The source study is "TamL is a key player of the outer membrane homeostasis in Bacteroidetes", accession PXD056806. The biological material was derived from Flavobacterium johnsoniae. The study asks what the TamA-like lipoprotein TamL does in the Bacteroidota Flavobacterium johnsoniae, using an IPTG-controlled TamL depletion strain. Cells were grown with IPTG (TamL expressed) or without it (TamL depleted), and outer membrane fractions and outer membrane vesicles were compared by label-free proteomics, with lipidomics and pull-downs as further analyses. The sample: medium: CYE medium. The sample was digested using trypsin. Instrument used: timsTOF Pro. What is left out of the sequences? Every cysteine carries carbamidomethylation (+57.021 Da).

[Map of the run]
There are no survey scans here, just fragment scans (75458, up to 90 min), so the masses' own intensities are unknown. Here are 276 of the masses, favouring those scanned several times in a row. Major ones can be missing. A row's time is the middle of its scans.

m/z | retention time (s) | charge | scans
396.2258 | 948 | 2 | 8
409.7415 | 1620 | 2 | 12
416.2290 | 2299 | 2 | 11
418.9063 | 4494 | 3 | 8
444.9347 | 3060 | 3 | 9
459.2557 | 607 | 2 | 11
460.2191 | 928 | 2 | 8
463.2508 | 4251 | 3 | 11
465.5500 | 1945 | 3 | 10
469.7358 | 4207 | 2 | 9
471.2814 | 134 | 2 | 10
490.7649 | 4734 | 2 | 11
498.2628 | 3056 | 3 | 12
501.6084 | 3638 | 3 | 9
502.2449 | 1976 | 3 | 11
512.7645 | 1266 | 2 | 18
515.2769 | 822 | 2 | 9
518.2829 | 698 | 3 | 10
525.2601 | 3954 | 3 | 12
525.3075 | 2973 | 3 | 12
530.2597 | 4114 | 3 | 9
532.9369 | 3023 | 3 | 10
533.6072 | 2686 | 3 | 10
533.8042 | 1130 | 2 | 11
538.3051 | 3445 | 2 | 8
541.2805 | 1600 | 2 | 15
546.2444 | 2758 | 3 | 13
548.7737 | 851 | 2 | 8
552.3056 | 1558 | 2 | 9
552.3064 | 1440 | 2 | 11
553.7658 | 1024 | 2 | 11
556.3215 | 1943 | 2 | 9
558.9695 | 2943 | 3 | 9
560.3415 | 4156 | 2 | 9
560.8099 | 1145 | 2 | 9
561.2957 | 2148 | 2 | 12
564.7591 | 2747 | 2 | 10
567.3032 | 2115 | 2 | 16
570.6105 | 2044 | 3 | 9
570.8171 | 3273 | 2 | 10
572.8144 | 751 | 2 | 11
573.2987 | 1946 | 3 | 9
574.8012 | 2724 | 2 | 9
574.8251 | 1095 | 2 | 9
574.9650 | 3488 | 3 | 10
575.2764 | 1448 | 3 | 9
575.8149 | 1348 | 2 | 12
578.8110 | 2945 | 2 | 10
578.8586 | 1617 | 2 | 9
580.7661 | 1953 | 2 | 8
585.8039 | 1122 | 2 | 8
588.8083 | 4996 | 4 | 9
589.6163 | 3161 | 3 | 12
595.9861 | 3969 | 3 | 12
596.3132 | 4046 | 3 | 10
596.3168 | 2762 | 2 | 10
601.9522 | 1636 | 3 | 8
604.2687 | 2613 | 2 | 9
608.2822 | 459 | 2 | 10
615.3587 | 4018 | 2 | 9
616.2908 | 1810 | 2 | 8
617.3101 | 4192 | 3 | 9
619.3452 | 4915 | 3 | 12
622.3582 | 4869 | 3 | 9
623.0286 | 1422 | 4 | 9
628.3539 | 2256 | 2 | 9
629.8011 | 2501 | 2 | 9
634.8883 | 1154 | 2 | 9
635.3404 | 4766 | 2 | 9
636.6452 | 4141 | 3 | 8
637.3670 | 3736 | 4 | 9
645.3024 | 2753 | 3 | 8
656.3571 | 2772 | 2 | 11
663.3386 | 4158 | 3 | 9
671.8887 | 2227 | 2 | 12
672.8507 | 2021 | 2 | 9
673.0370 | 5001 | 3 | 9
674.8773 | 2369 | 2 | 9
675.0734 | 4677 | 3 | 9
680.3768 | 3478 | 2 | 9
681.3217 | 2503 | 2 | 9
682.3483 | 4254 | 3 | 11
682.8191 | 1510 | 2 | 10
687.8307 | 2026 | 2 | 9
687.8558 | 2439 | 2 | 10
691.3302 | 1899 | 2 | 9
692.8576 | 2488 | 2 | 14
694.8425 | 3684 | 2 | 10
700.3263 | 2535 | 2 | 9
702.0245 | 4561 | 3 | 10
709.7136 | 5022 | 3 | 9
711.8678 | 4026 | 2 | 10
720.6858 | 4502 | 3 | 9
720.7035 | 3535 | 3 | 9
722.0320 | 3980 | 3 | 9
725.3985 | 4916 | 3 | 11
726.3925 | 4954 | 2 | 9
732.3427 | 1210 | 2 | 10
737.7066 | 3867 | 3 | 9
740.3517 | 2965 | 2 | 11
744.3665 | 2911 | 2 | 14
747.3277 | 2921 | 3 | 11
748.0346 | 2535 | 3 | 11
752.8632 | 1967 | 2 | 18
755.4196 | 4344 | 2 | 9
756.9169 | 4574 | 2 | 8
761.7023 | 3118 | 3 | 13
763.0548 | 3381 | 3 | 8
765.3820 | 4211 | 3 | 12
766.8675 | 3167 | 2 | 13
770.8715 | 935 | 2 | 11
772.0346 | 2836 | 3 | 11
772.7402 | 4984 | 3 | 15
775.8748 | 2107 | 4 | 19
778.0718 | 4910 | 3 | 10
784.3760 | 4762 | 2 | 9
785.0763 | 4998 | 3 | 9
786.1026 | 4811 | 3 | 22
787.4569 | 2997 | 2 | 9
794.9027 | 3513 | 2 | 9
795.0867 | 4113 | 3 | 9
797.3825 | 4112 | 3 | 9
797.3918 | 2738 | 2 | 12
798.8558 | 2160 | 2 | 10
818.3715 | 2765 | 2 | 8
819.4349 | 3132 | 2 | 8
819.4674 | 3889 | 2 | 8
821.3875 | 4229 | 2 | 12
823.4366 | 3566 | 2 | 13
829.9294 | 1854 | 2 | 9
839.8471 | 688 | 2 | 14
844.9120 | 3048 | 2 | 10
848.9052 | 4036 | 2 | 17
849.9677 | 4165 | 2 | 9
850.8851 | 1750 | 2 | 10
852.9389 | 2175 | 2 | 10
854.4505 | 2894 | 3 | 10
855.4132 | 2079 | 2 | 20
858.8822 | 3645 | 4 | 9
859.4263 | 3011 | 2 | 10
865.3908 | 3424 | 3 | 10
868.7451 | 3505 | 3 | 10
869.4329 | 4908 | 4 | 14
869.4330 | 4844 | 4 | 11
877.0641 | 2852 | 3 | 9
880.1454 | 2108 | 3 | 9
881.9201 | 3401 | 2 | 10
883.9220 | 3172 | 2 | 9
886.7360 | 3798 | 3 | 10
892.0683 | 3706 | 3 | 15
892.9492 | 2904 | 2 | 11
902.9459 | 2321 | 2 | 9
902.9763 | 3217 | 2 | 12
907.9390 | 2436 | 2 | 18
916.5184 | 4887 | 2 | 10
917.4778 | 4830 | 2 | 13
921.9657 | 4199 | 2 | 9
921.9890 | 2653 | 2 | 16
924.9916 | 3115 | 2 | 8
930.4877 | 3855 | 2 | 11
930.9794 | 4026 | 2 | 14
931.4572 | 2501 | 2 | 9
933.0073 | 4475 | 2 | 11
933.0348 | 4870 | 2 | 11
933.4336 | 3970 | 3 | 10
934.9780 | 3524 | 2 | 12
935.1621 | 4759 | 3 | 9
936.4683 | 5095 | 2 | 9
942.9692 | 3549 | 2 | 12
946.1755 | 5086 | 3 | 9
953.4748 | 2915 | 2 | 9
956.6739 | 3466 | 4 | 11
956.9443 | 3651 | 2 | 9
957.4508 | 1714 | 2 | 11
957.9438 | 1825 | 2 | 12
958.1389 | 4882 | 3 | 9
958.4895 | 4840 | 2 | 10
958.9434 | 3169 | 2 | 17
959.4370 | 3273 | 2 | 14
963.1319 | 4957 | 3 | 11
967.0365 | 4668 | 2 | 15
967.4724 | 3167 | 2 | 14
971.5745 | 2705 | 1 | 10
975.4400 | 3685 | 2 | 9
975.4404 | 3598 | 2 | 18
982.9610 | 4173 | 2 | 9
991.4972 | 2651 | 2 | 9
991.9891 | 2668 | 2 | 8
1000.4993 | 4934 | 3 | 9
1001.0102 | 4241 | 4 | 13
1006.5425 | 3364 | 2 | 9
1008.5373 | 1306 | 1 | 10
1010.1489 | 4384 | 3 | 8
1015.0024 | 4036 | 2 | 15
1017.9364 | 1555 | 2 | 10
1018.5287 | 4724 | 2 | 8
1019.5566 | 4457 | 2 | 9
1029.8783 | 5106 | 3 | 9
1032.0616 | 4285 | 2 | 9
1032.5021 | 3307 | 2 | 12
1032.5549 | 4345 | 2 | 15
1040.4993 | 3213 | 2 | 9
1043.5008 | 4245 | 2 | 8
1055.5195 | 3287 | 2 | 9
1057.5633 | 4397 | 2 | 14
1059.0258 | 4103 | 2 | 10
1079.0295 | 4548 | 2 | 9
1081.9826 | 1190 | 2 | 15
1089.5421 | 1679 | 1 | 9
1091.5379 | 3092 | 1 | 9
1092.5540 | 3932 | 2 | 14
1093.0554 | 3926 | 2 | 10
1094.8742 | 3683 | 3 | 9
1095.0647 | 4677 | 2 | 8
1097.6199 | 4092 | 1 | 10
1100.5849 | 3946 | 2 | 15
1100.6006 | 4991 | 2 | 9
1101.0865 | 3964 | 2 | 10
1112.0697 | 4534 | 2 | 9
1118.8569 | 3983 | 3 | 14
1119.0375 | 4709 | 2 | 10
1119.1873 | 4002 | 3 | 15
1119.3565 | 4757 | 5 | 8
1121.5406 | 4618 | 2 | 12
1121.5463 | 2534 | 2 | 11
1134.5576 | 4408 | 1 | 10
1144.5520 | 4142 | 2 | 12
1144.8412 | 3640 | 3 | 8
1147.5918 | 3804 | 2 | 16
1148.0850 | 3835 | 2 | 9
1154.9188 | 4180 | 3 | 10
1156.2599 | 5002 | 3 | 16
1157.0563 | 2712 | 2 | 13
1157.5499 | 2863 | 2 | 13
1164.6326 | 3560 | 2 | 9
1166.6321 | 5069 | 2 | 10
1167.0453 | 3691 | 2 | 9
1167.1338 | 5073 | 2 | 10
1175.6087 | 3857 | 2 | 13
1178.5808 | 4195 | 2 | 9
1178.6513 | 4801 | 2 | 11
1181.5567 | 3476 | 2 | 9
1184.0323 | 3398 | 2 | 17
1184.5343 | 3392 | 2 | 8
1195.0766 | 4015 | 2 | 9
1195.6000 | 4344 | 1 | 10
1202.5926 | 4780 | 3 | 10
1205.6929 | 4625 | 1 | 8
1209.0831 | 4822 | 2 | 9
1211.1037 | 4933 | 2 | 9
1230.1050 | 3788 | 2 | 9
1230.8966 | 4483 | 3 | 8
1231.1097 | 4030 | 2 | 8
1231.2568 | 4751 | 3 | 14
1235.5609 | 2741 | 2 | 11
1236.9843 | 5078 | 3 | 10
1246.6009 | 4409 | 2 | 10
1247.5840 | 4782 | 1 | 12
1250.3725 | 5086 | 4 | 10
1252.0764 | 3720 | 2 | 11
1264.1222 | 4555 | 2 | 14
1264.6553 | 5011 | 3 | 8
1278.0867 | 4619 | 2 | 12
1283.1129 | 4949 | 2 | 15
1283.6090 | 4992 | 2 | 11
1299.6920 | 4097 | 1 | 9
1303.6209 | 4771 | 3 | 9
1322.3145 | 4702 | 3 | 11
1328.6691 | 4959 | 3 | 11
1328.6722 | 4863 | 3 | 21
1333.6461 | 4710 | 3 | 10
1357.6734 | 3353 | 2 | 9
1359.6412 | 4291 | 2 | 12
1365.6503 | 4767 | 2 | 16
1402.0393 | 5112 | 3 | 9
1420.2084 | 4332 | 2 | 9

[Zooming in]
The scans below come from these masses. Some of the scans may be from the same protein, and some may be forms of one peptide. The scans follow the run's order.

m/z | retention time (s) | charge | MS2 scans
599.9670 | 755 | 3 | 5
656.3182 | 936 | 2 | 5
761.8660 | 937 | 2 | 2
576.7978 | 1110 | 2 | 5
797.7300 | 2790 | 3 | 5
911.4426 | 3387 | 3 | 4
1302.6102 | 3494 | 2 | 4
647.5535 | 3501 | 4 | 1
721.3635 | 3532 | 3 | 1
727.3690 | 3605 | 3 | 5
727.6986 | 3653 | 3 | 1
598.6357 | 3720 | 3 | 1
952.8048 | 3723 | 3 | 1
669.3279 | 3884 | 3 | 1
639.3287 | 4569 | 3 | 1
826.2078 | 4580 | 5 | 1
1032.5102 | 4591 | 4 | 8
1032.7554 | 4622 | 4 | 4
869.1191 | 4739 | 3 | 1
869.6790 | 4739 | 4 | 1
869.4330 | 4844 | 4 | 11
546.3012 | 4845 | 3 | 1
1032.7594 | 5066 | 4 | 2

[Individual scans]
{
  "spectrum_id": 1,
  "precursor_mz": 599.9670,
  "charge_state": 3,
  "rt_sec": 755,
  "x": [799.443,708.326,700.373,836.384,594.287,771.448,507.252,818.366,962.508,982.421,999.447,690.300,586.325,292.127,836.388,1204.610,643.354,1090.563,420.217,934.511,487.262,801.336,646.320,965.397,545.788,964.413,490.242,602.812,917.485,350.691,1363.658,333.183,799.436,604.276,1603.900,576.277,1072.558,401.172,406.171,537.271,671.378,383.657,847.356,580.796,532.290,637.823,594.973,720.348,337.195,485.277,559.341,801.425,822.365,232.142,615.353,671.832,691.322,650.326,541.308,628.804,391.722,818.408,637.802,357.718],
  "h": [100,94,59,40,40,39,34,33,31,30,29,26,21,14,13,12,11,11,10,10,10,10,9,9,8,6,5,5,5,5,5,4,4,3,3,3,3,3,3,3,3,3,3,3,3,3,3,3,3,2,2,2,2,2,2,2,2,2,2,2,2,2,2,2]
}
Marked peaks: 232.142 y2, 292.127 int YQ, 333.183 y3, 350.691 b7++, 406.171 int YQN, 420.217 y4, 487.262 b4, 507.252 y5, 537.271 b10-NH3++, 545.788 b10++, 576.277 y6-H2O, 586.325 b5, 594.287 y6, 602.812 b11++, 615.353 a6, 637.802 b12-NH3++, 643.354 b6, 646.320 b12++, 700.373 b7, 708.326 y7, 720.348 y14++, 771.448 a8, 799.443 b8, 818.366 y8-H2O, 836.384 y8, 934.511 a9, 962.508 b9, 982.421 y9-NH3, 999.447 y9, 1072.558 b10-H2O, 1090.563 b10, 1204.610 b11
Potential peptides:
* TRTQVGGVYQNSSSTGR (secure)
Source protein: SusC-like TonB-dependent receptor (Fjoh_0736, A5FLZ8)

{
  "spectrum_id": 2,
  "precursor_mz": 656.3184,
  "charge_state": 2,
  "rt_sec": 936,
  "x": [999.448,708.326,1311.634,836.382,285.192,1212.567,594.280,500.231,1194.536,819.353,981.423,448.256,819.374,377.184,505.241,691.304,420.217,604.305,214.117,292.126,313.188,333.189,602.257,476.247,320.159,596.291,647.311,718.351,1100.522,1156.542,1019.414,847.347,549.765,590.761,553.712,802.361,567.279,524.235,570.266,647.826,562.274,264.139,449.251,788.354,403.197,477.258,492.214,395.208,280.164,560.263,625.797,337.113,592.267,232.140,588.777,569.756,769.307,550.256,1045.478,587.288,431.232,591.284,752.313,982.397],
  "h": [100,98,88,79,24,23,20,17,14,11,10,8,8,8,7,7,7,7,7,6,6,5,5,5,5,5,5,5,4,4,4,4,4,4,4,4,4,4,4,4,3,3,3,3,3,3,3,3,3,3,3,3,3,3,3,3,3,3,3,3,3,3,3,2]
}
Relative to scan 1, this peptide measures about 486.26 Da lighter. Shared peaks include that scan's y2, y3, y4, y6, y7, y8 and y9. Moved by the same mass: scan 1's b7 to 214.117 (b3 here), b8 to 313.188 (b4 here), b9 to 476.247 (b5 here), b10 to 604.305 (b6 here), b11 to 718.351 (b7 here).
Marked peaks: 214.117 b3, 232.140 y2, 285.192 a4, 292.126 int YQ, 313.188 b4, 320.159 int GVY, 333.189 y3, 377.184 int GGVY, 403.197 y4-NH3, 420.217 y4, 448.256 a5, 476.247 b5, 500.231 y9++, 505.241 int VYQN, 549.765 y10++, 569.756 y11-NH3++, 587.288 b6-NH3, 594.280 y6, 604.305 b6, 647.311 precursor-H2O++, 691.304 y7-NH3, 708.326 y7, 718.351 b7, 788.354 b8-NH3, 819.353 y8-NH3, 836.382 y8, 981.423 y9-H2O, 999.448 y9, 1194.536 y12-H2O, 1212.567 y12, 1311.634 precursor
Potential peptides:
* VGGVYQNSSSTGR (secure)
Source protein: SusC-like TonB-dependent receptor (Fjoh_0736, A5FLZ8)

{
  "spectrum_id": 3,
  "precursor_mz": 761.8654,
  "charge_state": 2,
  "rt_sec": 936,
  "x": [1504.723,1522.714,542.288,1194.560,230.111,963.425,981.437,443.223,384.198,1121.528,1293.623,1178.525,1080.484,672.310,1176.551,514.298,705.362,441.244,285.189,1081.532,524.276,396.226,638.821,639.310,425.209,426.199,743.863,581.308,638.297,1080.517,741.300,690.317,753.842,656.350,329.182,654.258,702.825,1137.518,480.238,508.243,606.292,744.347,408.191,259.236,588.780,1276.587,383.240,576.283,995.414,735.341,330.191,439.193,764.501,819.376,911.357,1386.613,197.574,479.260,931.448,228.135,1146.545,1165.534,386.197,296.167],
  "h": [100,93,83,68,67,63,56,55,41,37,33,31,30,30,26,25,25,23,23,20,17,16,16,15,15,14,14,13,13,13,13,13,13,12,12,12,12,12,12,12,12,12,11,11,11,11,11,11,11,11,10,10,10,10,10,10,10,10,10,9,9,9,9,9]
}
Marked peaks: 228.135 int QV, 230.111 b2, 329.182 b3, 384.198 y4-H2O, 386.197 b4, 425.209 b5-H2O, 426.199 b5-NH3, 443.223 b5, 514.298 a6, 524.276 b6-H2O, 542.288 b6, 576.283 y6, 588.780 y12-H2O++, 638.297 y13-H2O++, 672.310 y7-H2O, 690.317 y7, 702.825 y14-NH3++, 705.362 b7, 963.425 y9-H2O, 981.437 y9, 1080.517 y10, 1121.528 b11, 1137.518 y11, 1176.551 y12-H2O, 1194.560 y12, 1276.587 y13-NH3, 1293.623 y13
Potential peptides:
* TQVGGVYQNSSST(-h2o)GR (outside chance)
* TQVGGVYQNSSS(-h2o)TGR (outside chance)
* TQVGGVYQNSS(-h2o)STGR (outside chance)
* TQVGGVYQNS(-h2o)SSTGR (outside chance)
Source protein: SusC-like TonB-dependent receptor (Fjoh_0736, A5FLZ8)

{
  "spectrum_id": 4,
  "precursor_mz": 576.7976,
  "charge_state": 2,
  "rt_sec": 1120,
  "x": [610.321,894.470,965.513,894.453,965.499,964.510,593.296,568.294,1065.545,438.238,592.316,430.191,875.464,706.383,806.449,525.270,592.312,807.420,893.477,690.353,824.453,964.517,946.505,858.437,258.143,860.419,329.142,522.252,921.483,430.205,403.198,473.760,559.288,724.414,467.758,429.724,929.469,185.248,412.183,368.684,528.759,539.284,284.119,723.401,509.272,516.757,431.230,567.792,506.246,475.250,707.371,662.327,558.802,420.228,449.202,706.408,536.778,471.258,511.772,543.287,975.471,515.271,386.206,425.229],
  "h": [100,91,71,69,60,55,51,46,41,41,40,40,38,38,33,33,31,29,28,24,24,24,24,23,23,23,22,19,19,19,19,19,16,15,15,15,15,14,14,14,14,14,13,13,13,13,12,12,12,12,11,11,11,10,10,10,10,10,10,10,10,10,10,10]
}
Marked peaks: 258.143 y2-NH3, 329.142 b4, 412.183 b5-H2O, 420.228 y3-H2O, 430.191 b5, 438.238 y3, 473.760 y9-H2O++, 522.252 y4-NH3, 525.270 b6-H2O, 539.284 y4, 543.287 b6, 567.792 precursor-H2O++, 568.294 precursor-NH3++, 592.312 y5-H2O, 593.296 y5-NH3, 610.321 y5, 706.383 y6-NH3, 723.401 y6, 806.449 y7-H2O, 807.420 y7-NH3, 824.453 y7, 860.419 b9-H2O, 875.464 y8-H2O, 893.477 y8, 946.505 y9-H2O, 964.510 y9, 1065.545 y10
Potential peptides:
* STAS(-h2o)TIATYQK (favoured)
* STAST(-h2o)IATYQK (outside chance)
Source protein: SusC-like TonB-dependent receptor (Fjoh_0736, A5FLZ8)

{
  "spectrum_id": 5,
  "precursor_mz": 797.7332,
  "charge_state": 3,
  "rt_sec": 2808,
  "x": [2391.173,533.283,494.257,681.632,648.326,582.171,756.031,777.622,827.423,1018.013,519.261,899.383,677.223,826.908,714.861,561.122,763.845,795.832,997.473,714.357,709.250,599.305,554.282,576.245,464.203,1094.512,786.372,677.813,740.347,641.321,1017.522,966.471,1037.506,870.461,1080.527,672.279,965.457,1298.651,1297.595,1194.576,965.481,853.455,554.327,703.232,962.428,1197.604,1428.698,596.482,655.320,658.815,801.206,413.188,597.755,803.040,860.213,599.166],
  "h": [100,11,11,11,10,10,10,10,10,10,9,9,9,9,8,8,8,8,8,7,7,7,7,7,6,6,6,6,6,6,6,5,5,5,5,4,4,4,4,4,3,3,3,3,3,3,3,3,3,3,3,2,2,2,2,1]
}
Marked peaks: 554.282 y4, 599.305 b10++, 641.321 b11-NH3++, 740.347 y5, 965.481 y7, 997.473 b8, 1017.522 y17++, 1080.527 b9-H2O, 1194.576 y10, 1197.604 b10, 1298.651 b11, 2391.173 precursor
Potential peptides:
* NDKHNFQLTVTGAPQWHNQR (probable)
Source protein: SusC-like TonB-dependent receptor (Fjoh_0736, A5FLZ8)

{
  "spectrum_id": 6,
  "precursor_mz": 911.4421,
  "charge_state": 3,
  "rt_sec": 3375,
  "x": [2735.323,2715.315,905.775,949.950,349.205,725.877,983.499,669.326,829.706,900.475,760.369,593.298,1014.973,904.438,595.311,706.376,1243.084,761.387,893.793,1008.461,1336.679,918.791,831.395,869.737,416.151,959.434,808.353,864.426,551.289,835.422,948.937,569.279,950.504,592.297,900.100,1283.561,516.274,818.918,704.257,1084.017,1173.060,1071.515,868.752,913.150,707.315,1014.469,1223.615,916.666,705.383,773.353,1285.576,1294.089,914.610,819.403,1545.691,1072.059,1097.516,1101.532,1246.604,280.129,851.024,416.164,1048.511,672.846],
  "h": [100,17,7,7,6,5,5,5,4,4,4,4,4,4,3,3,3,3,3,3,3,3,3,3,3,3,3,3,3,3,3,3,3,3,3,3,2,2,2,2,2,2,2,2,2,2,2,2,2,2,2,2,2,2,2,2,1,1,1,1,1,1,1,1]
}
Marked peaks: 349.205 y3, 551.289 b9++, 569.279 b4, 592.297 y5, 705.383 y6, 905.775 precursor-NH3+++, 948.937 b15-NH3++, 949.950 y16++, 1014.469 b16++, 1014.973 b16++ isotope, 1097.516 y9, 1243.084 b20++, 1294.089 y21-NH3++
Potential peptides:
* KNYYHKPVASFNWDYNINETTK (probable)
Source protein: SusC-like TonB-dependent receptor (Fjoh_0736, A5FLZ8)

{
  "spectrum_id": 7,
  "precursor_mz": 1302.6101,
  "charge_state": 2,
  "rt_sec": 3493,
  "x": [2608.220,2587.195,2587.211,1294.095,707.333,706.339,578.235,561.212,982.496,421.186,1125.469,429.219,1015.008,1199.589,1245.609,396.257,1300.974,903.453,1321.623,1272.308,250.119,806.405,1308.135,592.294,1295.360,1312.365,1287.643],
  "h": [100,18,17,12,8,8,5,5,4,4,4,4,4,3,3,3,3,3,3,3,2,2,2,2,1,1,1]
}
Marked peaks: 250.119 a2, 561.212 b4-NH3, 578.235 b4, 592.294 y5, 706.339 b5, 982.496 y8, 1245.609 y20++, 1294.095 precursor-NH3++, 1321.623 b11
Potential peptides:
* NYYHKPVASFNWDYNINETTK (probable)
Source protein: SusC-like TonB-dependent receptor (Fjoh_0736, A5FLZ8)

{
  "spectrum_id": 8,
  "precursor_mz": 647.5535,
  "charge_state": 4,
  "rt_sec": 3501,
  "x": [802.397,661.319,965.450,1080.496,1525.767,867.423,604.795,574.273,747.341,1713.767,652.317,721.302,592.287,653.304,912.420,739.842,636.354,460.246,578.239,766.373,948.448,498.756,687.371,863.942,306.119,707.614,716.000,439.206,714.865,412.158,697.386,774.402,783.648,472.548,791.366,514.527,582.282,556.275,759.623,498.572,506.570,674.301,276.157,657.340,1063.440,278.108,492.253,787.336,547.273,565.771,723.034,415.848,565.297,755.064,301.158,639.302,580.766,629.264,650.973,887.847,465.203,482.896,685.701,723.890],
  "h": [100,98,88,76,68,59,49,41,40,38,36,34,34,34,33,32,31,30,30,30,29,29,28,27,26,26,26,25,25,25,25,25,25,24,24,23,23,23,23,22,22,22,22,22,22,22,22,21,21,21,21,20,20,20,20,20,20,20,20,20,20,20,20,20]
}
Marked peaks: 278.108 b2, 460.246 y4-H2O, 574.273 y5-H2O, 578.239 b4, 592.287 y5, 652.317 b11-H2O++, 661.319 b11++, 687.371 y6-H2O, 802.397 y7, 948.448 y8-NH3, 965.450 y8, 1063.440 y9-NH3, 1080.496 y9
Potential peptides:
* NYYHKPVASFNWDYN(-nh3)INETTK (outside chance)
Source protein: SusC-like TonB-dependent receptor (Fjoh_0736, A5FLZ8), if the peptide is right

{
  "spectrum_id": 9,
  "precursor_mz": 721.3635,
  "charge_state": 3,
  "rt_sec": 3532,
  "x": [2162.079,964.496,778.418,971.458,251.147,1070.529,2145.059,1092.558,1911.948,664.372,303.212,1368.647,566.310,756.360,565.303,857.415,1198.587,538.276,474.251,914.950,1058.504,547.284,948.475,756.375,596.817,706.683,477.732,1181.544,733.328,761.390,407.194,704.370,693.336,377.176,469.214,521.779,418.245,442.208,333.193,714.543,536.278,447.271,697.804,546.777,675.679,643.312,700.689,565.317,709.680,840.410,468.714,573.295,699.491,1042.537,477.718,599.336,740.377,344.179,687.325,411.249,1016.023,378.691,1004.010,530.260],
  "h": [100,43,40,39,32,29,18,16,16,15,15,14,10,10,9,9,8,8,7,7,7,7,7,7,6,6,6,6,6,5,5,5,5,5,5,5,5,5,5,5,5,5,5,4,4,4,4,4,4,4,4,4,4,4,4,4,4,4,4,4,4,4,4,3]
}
Marked peaks: 251.147 b2, 303.212 y2, 378.691 b7++, 418.245 y3, 477.718 b9-NH3++, 538.276 y8-NH3++, 546.777 y8++, 565.303 y4, 664.372 y5, 675.679 y17+++, 756.375 b7, 761.390 y6-NH3, 778.418 y6, 857.415 b8, 914.950 y15++, 964.496 y7, 971.458 b9, 1004.010 y17-H2O++, 1042.537 a10, 1070.529 b10, 1092.558 y8, 1181.544 b11-NH3, 1198.587 b11, 1911.948 y16, 2162.079 precursor
Potential peptides:
* HLT(-h2o)STYATNVQWNVFDKR (favoured)
* HLTST(-h2o)YATNVQWNVFDKR (outside chance)
Source protein: SusC-like TonB-dependent receptor (Fjoh_0736, A5FLZ8)

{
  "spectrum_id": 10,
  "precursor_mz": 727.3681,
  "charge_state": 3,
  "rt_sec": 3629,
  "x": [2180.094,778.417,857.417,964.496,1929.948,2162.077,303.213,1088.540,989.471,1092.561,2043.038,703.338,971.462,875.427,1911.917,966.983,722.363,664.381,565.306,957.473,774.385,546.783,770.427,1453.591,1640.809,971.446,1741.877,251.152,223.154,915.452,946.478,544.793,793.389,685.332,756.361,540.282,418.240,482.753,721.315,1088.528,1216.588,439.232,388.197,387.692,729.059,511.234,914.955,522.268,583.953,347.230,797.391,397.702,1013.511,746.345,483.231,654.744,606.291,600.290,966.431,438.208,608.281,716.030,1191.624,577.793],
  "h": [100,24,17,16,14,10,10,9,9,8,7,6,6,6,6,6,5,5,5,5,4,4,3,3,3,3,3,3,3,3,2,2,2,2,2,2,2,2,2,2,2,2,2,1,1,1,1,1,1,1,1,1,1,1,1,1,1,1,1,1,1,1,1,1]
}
Marked peaks: 223.154 a2, 251.152 b2, 303.213 y2, 387.692 b7++, 418.240 y3, 438.208 b8++, 439.232 b4, 482.753 y7++, 522.268 b5-H2O, 540.282 b5, 546.783 y8++, 565.306 y4, 600.290 b11-NH3++, 664.381 y5, 685.332 b6-H2O, 703.338 b6, 756.361 b7-H2O, 774.385 b7, 778.417 y6, 857.417 b8-H2O, 875.427 b8, 914.955 y15++, 915.452 y15++ isotope, 946.478 y7-H2O, 964.496 y7, 971.462 b9-H2O, 989.471 b9, 1013.511 y17-NH3++, 1088.540 b10, 1092.561 y8, 1191.624 y9, 1216.588 b11, 1640.809 y13, 1741.877 y14, 1911.917 y16-H2O, 1929.948 y16, 2043.038 y17, 2180.094 precursor
Potential peptides:
* HLTSTYATNVQWNVFDKR (secure)
Source protein: SusC-like TonB-dependent receptor (Fjoh_0736, A5FLZ8)

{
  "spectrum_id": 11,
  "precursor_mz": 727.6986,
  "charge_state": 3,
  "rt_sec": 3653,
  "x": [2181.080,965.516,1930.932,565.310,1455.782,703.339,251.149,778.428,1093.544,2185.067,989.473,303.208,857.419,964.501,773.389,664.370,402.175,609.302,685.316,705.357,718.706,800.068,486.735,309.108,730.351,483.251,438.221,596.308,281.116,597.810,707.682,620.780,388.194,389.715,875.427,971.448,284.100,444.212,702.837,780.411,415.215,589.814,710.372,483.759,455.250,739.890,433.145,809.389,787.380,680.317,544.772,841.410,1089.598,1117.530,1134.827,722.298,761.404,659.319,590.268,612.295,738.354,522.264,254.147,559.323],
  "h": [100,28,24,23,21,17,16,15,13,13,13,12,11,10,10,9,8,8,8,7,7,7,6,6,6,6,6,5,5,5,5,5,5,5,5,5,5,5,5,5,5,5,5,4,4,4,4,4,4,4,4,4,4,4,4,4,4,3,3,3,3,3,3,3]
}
Relative to scan 10, the neutral mass is about 0.99 Da heavier. Recurring here: scan 10's b6, b8, b9, y2, y4, y5, y6 and y7. Shifted by that mass: that scan's y8 to 1093.544, y16 to 1930.932.
Marked peaks: 251.149 b2, 303.208 y2, 389.715 y6++, 438.221 b8++, 444.212 int TNVQ(deam), 522.264 b5-H2O, 544.772 b10++, 565.310 y4, 609.302 b11++, 664.370 y5, 703.339 b6, 761.404 y6-NH3, 778.428 y6, 857.419 b8-H2O, 875.427 b8, 964.501 y7, 971.448 b9-H2O, 989.473 b9, 1093.544 y8, 1930.932 y16, 2181.080 precursor
Potential peptides:
* HLTSTYATNVQ(deam)WNVFDKR (probable)
Source protein: SusC-like TonB-dependent receptor (Fjoh_0736, A5FLZ8)

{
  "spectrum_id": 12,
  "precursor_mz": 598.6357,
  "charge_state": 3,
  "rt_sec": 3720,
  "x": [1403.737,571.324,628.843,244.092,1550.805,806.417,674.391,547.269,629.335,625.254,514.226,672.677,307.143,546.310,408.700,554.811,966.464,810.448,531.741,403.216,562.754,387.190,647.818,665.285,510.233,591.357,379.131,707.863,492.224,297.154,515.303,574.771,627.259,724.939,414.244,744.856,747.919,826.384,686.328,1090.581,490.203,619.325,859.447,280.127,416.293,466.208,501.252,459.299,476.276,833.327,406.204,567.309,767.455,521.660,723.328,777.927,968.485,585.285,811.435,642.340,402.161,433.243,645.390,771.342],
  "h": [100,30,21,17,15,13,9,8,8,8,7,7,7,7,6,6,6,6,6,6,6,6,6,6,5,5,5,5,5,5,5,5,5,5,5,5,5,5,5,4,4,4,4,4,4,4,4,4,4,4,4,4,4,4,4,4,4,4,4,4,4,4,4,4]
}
Marked peaks: 244.092 b3, 414.244 y8++, 571.324 y11++, 628.843 y12++, 810.448 y8-NH3, 1403.737 y13, 1550.805 y14
Potential peptides:
* GGEFFDNTVASLRPAGR (probable)
Source protein: SusC-like TonB-dependent receptor (Fjoh_0736, A5FLZ8)

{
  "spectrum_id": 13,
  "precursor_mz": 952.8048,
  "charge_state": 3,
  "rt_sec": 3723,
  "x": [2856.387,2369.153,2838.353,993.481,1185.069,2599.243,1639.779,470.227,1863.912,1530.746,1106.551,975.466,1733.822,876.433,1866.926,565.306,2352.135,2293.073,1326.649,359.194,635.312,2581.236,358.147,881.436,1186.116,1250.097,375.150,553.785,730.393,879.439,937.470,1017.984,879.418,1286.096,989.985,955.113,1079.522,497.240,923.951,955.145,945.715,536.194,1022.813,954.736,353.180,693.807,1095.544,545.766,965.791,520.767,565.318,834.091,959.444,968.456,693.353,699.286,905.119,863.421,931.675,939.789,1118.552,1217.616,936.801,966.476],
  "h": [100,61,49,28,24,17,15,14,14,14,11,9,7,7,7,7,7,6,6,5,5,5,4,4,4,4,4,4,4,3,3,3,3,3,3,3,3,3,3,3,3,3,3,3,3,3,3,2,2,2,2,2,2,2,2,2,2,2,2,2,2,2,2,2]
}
Marked peaks: 359.194 b4, 470.227 b5-H2O, 497.240 y8++, 553.785 y9++, 565.306 y4, 635.312 y10++, 730.393 int PNIKYN, 879.439 y7, 923.951 b17-NH3++, 975.466 y8-H2O, 993.481 y8, 1017.984 b19++, 1079.522 y18++, 1106.551 y9, 1185.069 y20++, 1217.616 b11, 1326.649 y11, 1530.746 b14, 1639.779 y14, 1733.822 b16-NH3, 1863.912 b17, 2352.135 y20-NH3, 2369.153 y20, 2581.236 y22-H2O, 2599.243 y22, 2856.387 precursor
Potential peptides:
* GSLTEPNIKYNPDTGYLNGEQYNIR (secure)
Source protein: SusC-like TonB-dependent receptor (Fjoh_0736, A5FLZ8)

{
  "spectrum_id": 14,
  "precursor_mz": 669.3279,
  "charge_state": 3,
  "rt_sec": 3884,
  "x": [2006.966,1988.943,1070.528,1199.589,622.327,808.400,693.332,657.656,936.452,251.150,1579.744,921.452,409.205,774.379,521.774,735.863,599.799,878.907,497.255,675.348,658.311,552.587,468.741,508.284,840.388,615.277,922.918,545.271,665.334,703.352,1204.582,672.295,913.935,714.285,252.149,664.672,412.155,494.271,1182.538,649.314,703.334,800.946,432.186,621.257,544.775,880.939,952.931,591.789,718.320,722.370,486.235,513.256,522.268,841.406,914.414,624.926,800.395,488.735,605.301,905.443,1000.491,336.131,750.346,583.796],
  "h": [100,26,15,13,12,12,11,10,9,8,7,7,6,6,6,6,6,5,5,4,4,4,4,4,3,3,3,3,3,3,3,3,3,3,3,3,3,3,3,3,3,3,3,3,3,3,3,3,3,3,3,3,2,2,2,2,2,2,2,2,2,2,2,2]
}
Relative to scan 10, the neutral mass is about 174.12 Da lighter. Shared peaks include scan 10's b2, b6 and b7.
Marked peaks: 251.150 b2, 409.205 y3, 432.186 int YAT(-h2o)N, 468.741 y7++, 486.235 b9++, 508.284 y4, 522.268 b5-H2O, 599.799 b11++, 605.301 y5-NH3, 622.327 y5, 675.348 a6, 703.334 b6, 774.379 b7, 808.400 y6, 921.452 b16-H2O++, 936.452 y7, 1070.528 b10, 1579.744 b14-H2O
Potential peptides:
* HLTSTYAT(-h2o)NVQWNVFDK (probable)
Source protein: SusC-like TonB-dependent receptor (Fjoh_0736, A5FLZ8)

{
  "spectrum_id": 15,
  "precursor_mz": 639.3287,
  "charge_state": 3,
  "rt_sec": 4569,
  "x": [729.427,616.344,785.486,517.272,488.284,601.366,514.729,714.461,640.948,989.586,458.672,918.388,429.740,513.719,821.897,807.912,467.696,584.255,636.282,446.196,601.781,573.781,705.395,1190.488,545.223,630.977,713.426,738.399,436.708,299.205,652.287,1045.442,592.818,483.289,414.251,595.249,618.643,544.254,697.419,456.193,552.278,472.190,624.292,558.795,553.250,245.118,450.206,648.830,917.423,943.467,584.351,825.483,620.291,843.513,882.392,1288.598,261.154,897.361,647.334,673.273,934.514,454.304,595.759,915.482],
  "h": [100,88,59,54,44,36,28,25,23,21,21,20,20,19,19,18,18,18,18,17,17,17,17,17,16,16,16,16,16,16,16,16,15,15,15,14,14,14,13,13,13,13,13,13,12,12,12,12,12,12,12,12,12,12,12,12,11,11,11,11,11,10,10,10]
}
Marked peaks: 261.154 y2, 488.284 y4, 584.351 y5-NH3, 601.366 y5, 697.419 y6-NH3, 714.461 y6, 785.486 y7, 825.483 y8-NH3, 989.586 y9
Potential peptides:
* SSINSHDWFGALINLNK (probable)
Source protein: SusC-like TonB-dependent receptor (Fjoh_0736, A5FLZ8)

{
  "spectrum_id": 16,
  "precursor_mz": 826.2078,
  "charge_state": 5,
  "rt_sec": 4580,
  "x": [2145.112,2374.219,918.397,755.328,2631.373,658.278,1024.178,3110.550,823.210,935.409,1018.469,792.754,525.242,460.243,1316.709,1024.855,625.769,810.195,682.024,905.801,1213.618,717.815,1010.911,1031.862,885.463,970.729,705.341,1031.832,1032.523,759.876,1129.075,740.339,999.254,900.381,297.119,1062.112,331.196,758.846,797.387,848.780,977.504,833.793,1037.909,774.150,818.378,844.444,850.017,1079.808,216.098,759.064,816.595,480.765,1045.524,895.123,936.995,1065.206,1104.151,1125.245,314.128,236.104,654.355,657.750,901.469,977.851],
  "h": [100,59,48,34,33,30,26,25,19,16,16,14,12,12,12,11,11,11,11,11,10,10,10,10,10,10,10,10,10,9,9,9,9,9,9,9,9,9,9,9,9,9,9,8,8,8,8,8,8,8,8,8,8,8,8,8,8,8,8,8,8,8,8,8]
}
Marked peaks: 216.098 int NT, 525.242 b7-H2O, 658.278 b8, 682.024 y18+++, 755.328 b9, 848.780 y23+++, 900.381 b10-H2O, 918.397 b10, 2145.112 y19, 2374.219 y21, 2631.373 y24, 3110.550 y28
Potential peptides:
* TGAGNAADPYVYNTTSGITQTSSINSHDWFGALINLNKK (uncertain)
Source protein: SusC-like TonB-dependent receptor (Fjoh_0736, A5FLZ8), if the peptide is right

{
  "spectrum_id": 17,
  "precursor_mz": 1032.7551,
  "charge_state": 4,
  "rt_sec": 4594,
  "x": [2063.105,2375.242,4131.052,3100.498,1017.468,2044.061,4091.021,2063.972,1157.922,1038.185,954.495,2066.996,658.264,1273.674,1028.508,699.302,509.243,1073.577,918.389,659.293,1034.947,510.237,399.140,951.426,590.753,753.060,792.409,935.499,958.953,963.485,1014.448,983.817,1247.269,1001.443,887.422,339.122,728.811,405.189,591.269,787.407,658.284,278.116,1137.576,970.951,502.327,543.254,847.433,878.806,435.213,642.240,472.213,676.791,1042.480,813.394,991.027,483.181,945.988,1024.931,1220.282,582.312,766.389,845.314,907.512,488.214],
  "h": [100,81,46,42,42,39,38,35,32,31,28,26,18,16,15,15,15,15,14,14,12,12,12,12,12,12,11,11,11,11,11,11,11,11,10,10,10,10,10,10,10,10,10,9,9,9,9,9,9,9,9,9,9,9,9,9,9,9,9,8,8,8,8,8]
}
Marked peaks: 472.213 b6, 502.327 y4, 543.254 b7, 658.284 b8, 659.293 b8 isotope, 918.389 b10, 935.499 y16++, 1017.468 b11, 2044.061 y18
Potential peptides:
* TGAGNAADPYVYNTTSGITQTSSINSHDWFGALINLNKK at M+1 (outside chance)
* TGAGNAADPYVYNTTSGITQ(deam)TSSINSHDWFGALINLNKK (outside chance)
* TGAGNAADPYVYN(deam)TTSGITQTSSINSHDWFGALINLNKK (outside chance)
* TGAGNAADPYVYNTTSGITQTSSINSHDWFGALIN(deam)LNKK (outside chance)
Source protein: SusC-like TonB-dependent receptor (Fjoh_0736, A5FLZ8), if the peptide is right

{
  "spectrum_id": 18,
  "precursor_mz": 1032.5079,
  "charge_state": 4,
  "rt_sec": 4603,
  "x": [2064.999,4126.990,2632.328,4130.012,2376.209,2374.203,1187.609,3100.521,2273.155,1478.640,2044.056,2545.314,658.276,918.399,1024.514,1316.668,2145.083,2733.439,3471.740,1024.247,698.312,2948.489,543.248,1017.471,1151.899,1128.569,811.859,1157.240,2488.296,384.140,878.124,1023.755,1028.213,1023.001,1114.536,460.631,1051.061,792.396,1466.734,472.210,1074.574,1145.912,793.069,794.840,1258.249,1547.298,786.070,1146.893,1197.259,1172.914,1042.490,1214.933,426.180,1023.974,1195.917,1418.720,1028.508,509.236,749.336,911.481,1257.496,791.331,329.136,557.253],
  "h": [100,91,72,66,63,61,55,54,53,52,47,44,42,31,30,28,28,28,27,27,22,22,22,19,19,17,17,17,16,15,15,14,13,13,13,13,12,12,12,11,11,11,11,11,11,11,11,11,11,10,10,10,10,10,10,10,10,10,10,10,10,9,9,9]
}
Marked peaks: 472.210 b6, 543.248 b7, 658.276 b8, 911.481 y25+++, 918.399 b10, 1017.471 b11, 1128.569 y20-NH3++, 1157.240 y31+++, 1187.609 y21++, 1478.640 b15-H2O, 2044.056 y18, 2145.083 y19, 2273.155 y20, 2374.203 y21, 4126.990 precursor
Potential peptides:
* TGAGNAADPYVYNTTSGITQTSSINSHDWFGALINLNKK (probable)
Source protein: SusC-like TonB-dependent receptor (Fjoh_0736, A5FLZ8)

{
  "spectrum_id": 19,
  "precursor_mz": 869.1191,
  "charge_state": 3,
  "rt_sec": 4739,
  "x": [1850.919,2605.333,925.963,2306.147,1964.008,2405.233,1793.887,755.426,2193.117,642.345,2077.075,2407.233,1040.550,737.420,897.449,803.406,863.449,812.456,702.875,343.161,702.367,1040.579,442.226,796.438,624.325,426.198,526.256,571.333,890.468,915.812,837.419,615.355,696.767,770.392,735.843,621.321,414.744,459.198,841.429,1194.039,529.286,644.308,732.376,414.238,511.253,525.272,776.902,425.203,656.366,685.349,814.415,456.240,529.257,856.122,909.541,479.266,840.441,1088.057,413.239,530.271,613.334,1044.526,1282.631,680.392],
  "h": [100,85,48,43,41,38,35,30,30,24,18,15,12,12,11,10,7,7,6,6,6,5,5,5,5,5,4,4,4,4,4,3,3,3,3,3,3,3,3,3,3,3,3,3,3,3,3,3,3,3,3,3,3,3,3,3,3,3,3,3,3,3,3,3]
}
Marked peaks: 343.161 int NDL, 414.238 b4, 511.253 b5-H2O, 529.257 b5, 571.333 y11++, 624.325 b6-H2O, 642.345 b6, 702.367 y13++, 702.875 y13++ isotope, 737.420 b7-H2O, 755.426 b7, 812.456 b8, 840.441 y15++, 863.449 precursor-NH3+++, 897.449 y17++, 909.541 y9-NH3, 925.963 y18++, 1088.057 y21-NH3++, 1793.887 y17, 1850.919 y18, 1964.008 y19, 2077.075 y20, 2306.147 y22, 2405.233 y23, 2605.333 precursor
Potential peptides:
* TVVNDLLGGGEFFDNTVASLRPAGR (probable)
Source protein: SusC-like TonB-dependent receptor (Fjoh_0736, A5FLZ8)

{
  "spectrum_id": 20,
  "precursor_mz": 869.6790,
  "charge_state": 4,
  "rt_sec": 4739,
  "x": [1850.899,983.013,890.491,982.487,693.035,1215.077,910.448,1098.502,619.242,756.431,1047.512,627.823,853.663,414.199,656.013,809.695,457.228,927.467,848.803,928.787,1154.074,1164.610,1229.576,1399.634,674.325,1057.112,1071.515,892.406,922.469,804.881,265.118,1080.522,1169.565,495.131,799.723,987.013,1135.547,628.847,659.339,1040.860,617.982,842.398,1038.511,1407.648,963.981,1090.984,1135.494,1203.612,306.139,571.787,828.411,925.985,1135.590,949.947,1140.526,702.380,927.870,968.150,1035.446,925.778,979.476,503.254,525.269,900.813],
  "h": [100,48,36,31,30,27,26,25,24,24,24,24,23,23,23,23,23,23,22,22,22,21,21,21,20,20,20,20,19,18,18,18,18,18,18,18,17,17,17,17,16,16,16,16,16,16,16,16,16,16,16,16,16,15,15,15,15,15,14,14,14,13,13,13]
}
Compared with scan 19, this peptide measures about 870.35 Da heavier. The peaks in common include scan 19's y13++ and y18. Moved by the same mass: scan 19's b5 to 1399.634 (b12 here).
Marked peaks: 265.118 b2, 457.228 int N(deam)DLL, 628.847 y12++, 693.035 y20+++, 702.380 y13++, 804.881 b14-NH3++, 982.487 y19++, 1154.074 y22++, 1169.565 b10, 1203.612 y23++, 1399.634 b12, 1850.899 y18
Potential peptides:
* TYTGYHFTVVN(deam)DLLGGGEFFDNTVASLRPAGR (uncertain)
* TYTGYHFTVVNDLLGGGEFFDN(deam)TVASLRPAGR (outside chance)
Source protein: SusC-like TonB-dependent receptor (Fjoh_0736, A5FLZ8), if the peptide is right

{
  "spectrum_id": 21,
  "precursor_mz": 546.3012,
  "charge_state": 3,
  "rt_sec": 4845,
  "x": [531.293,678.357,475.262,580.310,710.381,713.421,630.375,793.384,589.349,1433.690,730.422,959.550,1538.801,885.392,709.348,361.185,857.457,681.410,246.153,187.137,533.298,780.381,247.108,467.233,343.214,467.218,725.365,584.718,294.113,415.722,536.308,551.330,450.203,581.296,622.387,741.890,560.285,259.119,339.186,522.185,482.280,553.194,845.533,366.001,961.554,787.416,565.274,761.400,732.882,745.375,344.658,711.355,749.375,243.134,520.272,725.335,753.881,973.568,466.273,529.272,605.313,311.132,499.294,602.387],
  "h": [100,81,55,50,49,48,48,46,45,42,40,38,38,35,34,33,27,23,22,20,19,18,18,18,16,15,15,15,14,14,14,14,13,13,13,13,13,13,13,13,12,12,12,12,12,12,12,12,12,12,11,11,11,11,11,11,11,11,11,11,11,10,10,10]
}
Marked peaks: 246.153 y2, 361.185 y3, 499.294 b5-H2O, 531.293 y5, 602.387 a6, 630.375 b6, 678.357 y6, 713.421 b7-H2O, 793.384 y7, 959.550 b9
Potential peptides:
* KLSSTLTLDFGIDAR (probable)
Source protein: SusC-like TonB-dependent receptor (Fjoh_0736, A5FLZ8)
Further peaks fit a co-eluting peptide: LTSHLSAFAELEYR, charge 3, m/z 546.28; its peaks: 580.310 y4, 709.348 y5, 710.381 b7, 857.457 b8

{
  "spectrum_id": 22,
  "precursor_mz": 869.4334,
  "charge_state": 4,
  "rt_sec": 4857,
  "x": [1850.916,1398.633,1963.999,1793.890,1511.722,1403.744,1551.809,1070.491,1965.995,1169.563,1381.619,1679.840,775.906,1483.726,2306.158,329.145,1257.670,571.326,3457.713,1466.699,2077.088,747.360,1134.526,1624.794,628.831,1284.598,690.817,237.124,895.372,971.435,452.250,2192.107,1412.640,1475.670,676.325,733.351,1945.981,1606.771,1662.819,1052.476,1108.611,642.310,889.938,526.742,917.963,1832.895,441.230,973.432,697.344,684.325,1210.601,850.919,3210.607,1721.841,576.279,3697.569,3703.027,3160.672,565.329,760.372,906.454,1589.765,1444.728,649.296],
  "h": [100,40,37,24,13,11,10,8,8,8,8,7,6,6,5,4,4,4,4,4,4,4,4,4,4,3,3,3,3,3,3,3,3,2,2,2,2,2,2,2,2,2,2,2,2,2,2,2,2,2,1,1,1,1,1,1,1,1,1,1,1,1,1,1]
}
Compared with scan 19, the neutral mass is about 869.37 Da heavier. The peaks in common include that scan's y11++, y17, y18, y19, y20 and y22. Shifted by that mass: scan 19's b5 to 1398.633 (b12 here), b6 to 1511.722 (b13 here), b7 to 1624.794 (b14 here).
Marked peaks: 237.124 a2, 329.145 int VND, 526.742 b9-H2O++, 571.326 y11++, 576.279 b10-H2O++, 628.831 y12++, 642.310 b11++, 690.817 b12-H2O++, 747.360 b13-H2O++, 775.906 y14++, 971.435 b8, 1052.476 b9-H2O, 1070.491 b9, 1169.563 b10, 1381.619 b12-NH3, 1398.633 b12, 1403.744 y13, 1483.726 a13, 1511.722 b13, 1606.771 b14-H2O, 1624.794 b14, 1662.819 y15-NH3, 1679.840 y15, 1721.841 b16-NH3, 1793.890 y17, 1832.895 y18-H2O, 1850.916 y18, 1945.981 y19-H2O, 1963.999 y19, 2077.088 y20, 2192.107 y21, 2306.158 y22, 3210.607 y30
Potential peptides:
* TYTGYHFTVVNDLLGGGEFFDNTVASLRPAGR (probable)
Source protein: SusC-like TonB-dependent receptor (Fjoh_0736, A5FLZ8)

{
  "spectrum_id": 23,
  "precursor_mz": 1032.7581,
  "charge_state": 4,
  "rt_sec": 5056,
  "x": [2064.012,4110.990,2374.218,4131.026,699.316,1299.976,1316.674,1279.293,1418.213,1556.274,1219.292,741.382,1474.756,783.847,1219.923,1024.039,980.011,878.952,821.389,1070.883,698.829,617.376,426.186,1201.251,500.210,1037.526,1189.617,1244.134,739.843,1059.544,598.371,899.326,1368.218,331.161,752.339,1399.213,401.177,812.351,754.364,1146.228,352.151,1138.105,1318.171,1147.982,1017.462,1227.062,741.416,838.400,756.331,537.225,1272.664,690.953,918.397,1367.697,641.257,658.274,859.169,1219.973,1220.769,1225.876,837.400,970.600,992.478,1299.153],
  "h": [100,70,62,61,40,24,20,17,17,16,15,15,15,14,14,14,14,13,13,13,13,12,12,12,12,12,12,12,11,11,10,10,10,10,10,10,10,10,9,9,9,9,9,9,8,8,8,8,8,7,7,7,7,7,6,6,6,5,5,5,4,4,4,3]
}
Compared with scan 18, the neutral mass is about 1.00 Da heavier. Shared peaks include that scan's b8, b10, b11 and y21.
Marked peaks: 401.177 b5, 641.257 b8-NH3, 658.274 b8, 878.952 y15++, 918.397 b10, 970.600 y9, 1017.462 b11, 1070.883 y29+++, 1244.134 y22++, 1272.664 y23++, 1474.756 y27++, 1556.274 y28++, 2374.218 y21
Potential peptides:
* TGAGNAADPYVYN(deam)TTSGITQTSSINSHDWFGALINLNKK (uncertain)
* TGAGNAADPYVYNTTSGITQ(deam)TSSINSHDWFGALINLNKK (outside chance)
* TGAGNAADPYVYNTTSGITQTSSINSHDWFGALINLNKK at M+1 (outside chance)
Source protein: SusC-like TonB-dependent receptor (Fjoh_0736, A5FLZ8), if the peptide is right

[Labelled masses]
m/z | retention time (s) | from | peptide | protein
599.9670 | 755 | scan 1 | TRTQVGGVYQNSSSTGR | SusC-like TonB-dependent receptor (A5FLZ8)
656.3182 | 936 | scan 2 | VGGVYQNSSSTGR | SusC-like TonB-dependent receptor (A5FLZ8)
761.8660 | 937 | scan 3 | TQVGGVYQNSSST(-h2o)GR (site uncertain) | SusC-like TonB-dependent receptor (A5FLZ8)
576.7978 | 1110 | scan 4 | STAS(-h2o)TIATYQK (site uncertain) | SusC-like TonB-dependent receptor (A5FLZ8)
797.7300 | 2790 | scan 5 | NDKHNFQLTVTGAPQWHNQR | SusC-like TonB-dependent receptor (A5FLZ8)
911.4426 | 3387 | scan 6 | KNYYHKPVASFNWDYNINETTK | SusC-like TonB-dependent receptor (A5FLZ8)
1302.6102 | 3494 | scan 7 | NYYHKPVASFNWDYNINETTK | SusC-like TonB-dependent receptor (A5FLZ8)
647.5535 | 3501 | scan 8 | NYYHKPVASFNWDYN(-nh3)INETTK (only a guess) | SusC-like TonB-dependent receptor (A5FLZ8), if the peptide is right
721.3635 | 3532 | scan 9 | HLT(-h2o)STYATNVQWNVFDKR (site uncertain) | SusC-like TonB-dependent receptor (A5FLZ8)
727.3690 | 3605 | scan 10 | HLTSTYATNVQWNVFDKR | SusC-like TonB-dependent receptor (A5FLZ8)
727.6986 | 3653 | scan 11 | HLTSTYATNVQ(deam)WNVFDKR | SusC-like TonB-dependent receptor (A5FLZ8)
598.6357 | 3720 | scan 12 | GGEFFDNTVASLRPAGR | SusC-like TonB-dependent receptor (A5FLZ8)
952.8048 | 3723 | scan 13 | GSLTEPNIKYNPDTGYLNGEQYNIR | SusC-like TonB-dependent receptor (A5FLZ8)
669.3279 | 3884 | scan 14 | HLTSTYAT(-h2o)NVQWNVFDK | SusC-like TonB-dependent receptor (A5FLZ8)
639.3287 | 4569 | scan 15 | SSINSHDWFGALINLNK | SusC-like TonB-dependent receptor (A5FLZ8)
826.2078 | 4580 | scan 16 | TGAGNAADPYVYNTTSGITQTSSINSHDWFGALINLNKK (uncertain) | SusC-like TonB-dependent receptor (A5FLZ8), if the peptide is right
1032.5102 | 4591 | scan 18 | TGAGNAADPYVYNTTSGITQTSSINSHDWFGALINLNKK | SusC-like TonB-dependent receptor (A5FLZ8)
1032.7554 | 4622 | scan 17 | TGAGNAADPYVYNTTSGITQTSSINSHDWFGALINLNKK at M+1 (only a guess) | SusC-like TonB-dependent receptor (A5FLZ8), if the peptide is right
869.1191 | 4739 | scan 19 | TVVNDLLGGGEFFDNTVASLRPAGR | SusC-like TonB-dependent receptor (A5FLZ8)
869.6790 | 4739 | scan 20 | TYTGYHFTVVN(deam)DLLGGGEFFDNTVASLRPAGR (uncertain) | SusC-like TonB-dependent receptor (A5FLZ8), if the peptide is right
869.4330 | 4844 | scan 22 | TYTGYHFTVVNDLLGGGEFFDNTVASLRPAGR | SusC-like TonB-dependent receptor (A5FLZ8)
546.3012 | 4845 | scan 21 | KLSSTLTLDFGIDAR | SusC-like TonB-dependent receptor (A5FLZ8)
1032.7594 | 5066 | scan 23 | TGAGNAADPYVYN(deam)TTSGITQTSSINSHDWFGALINLNKK (uncertain) | SusC-like TonB-dependent receptor (A5FLZ8), if the peptide is right

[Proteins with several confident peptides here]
- Scans 1, 2, 3, 4, 5, 6, 7, 9, 10, 11, 12, 13, 14, 15, 18, 19, 21 and 22: 16 peptides of SusC-like TonB-dependent receptor (Fjoh_0736, A5FLZ8). These scans cover residues 305-335, 337-383 and 444-563 of its 942 residues. Scans 8, 16, 17, 20 and 23 may belong here too.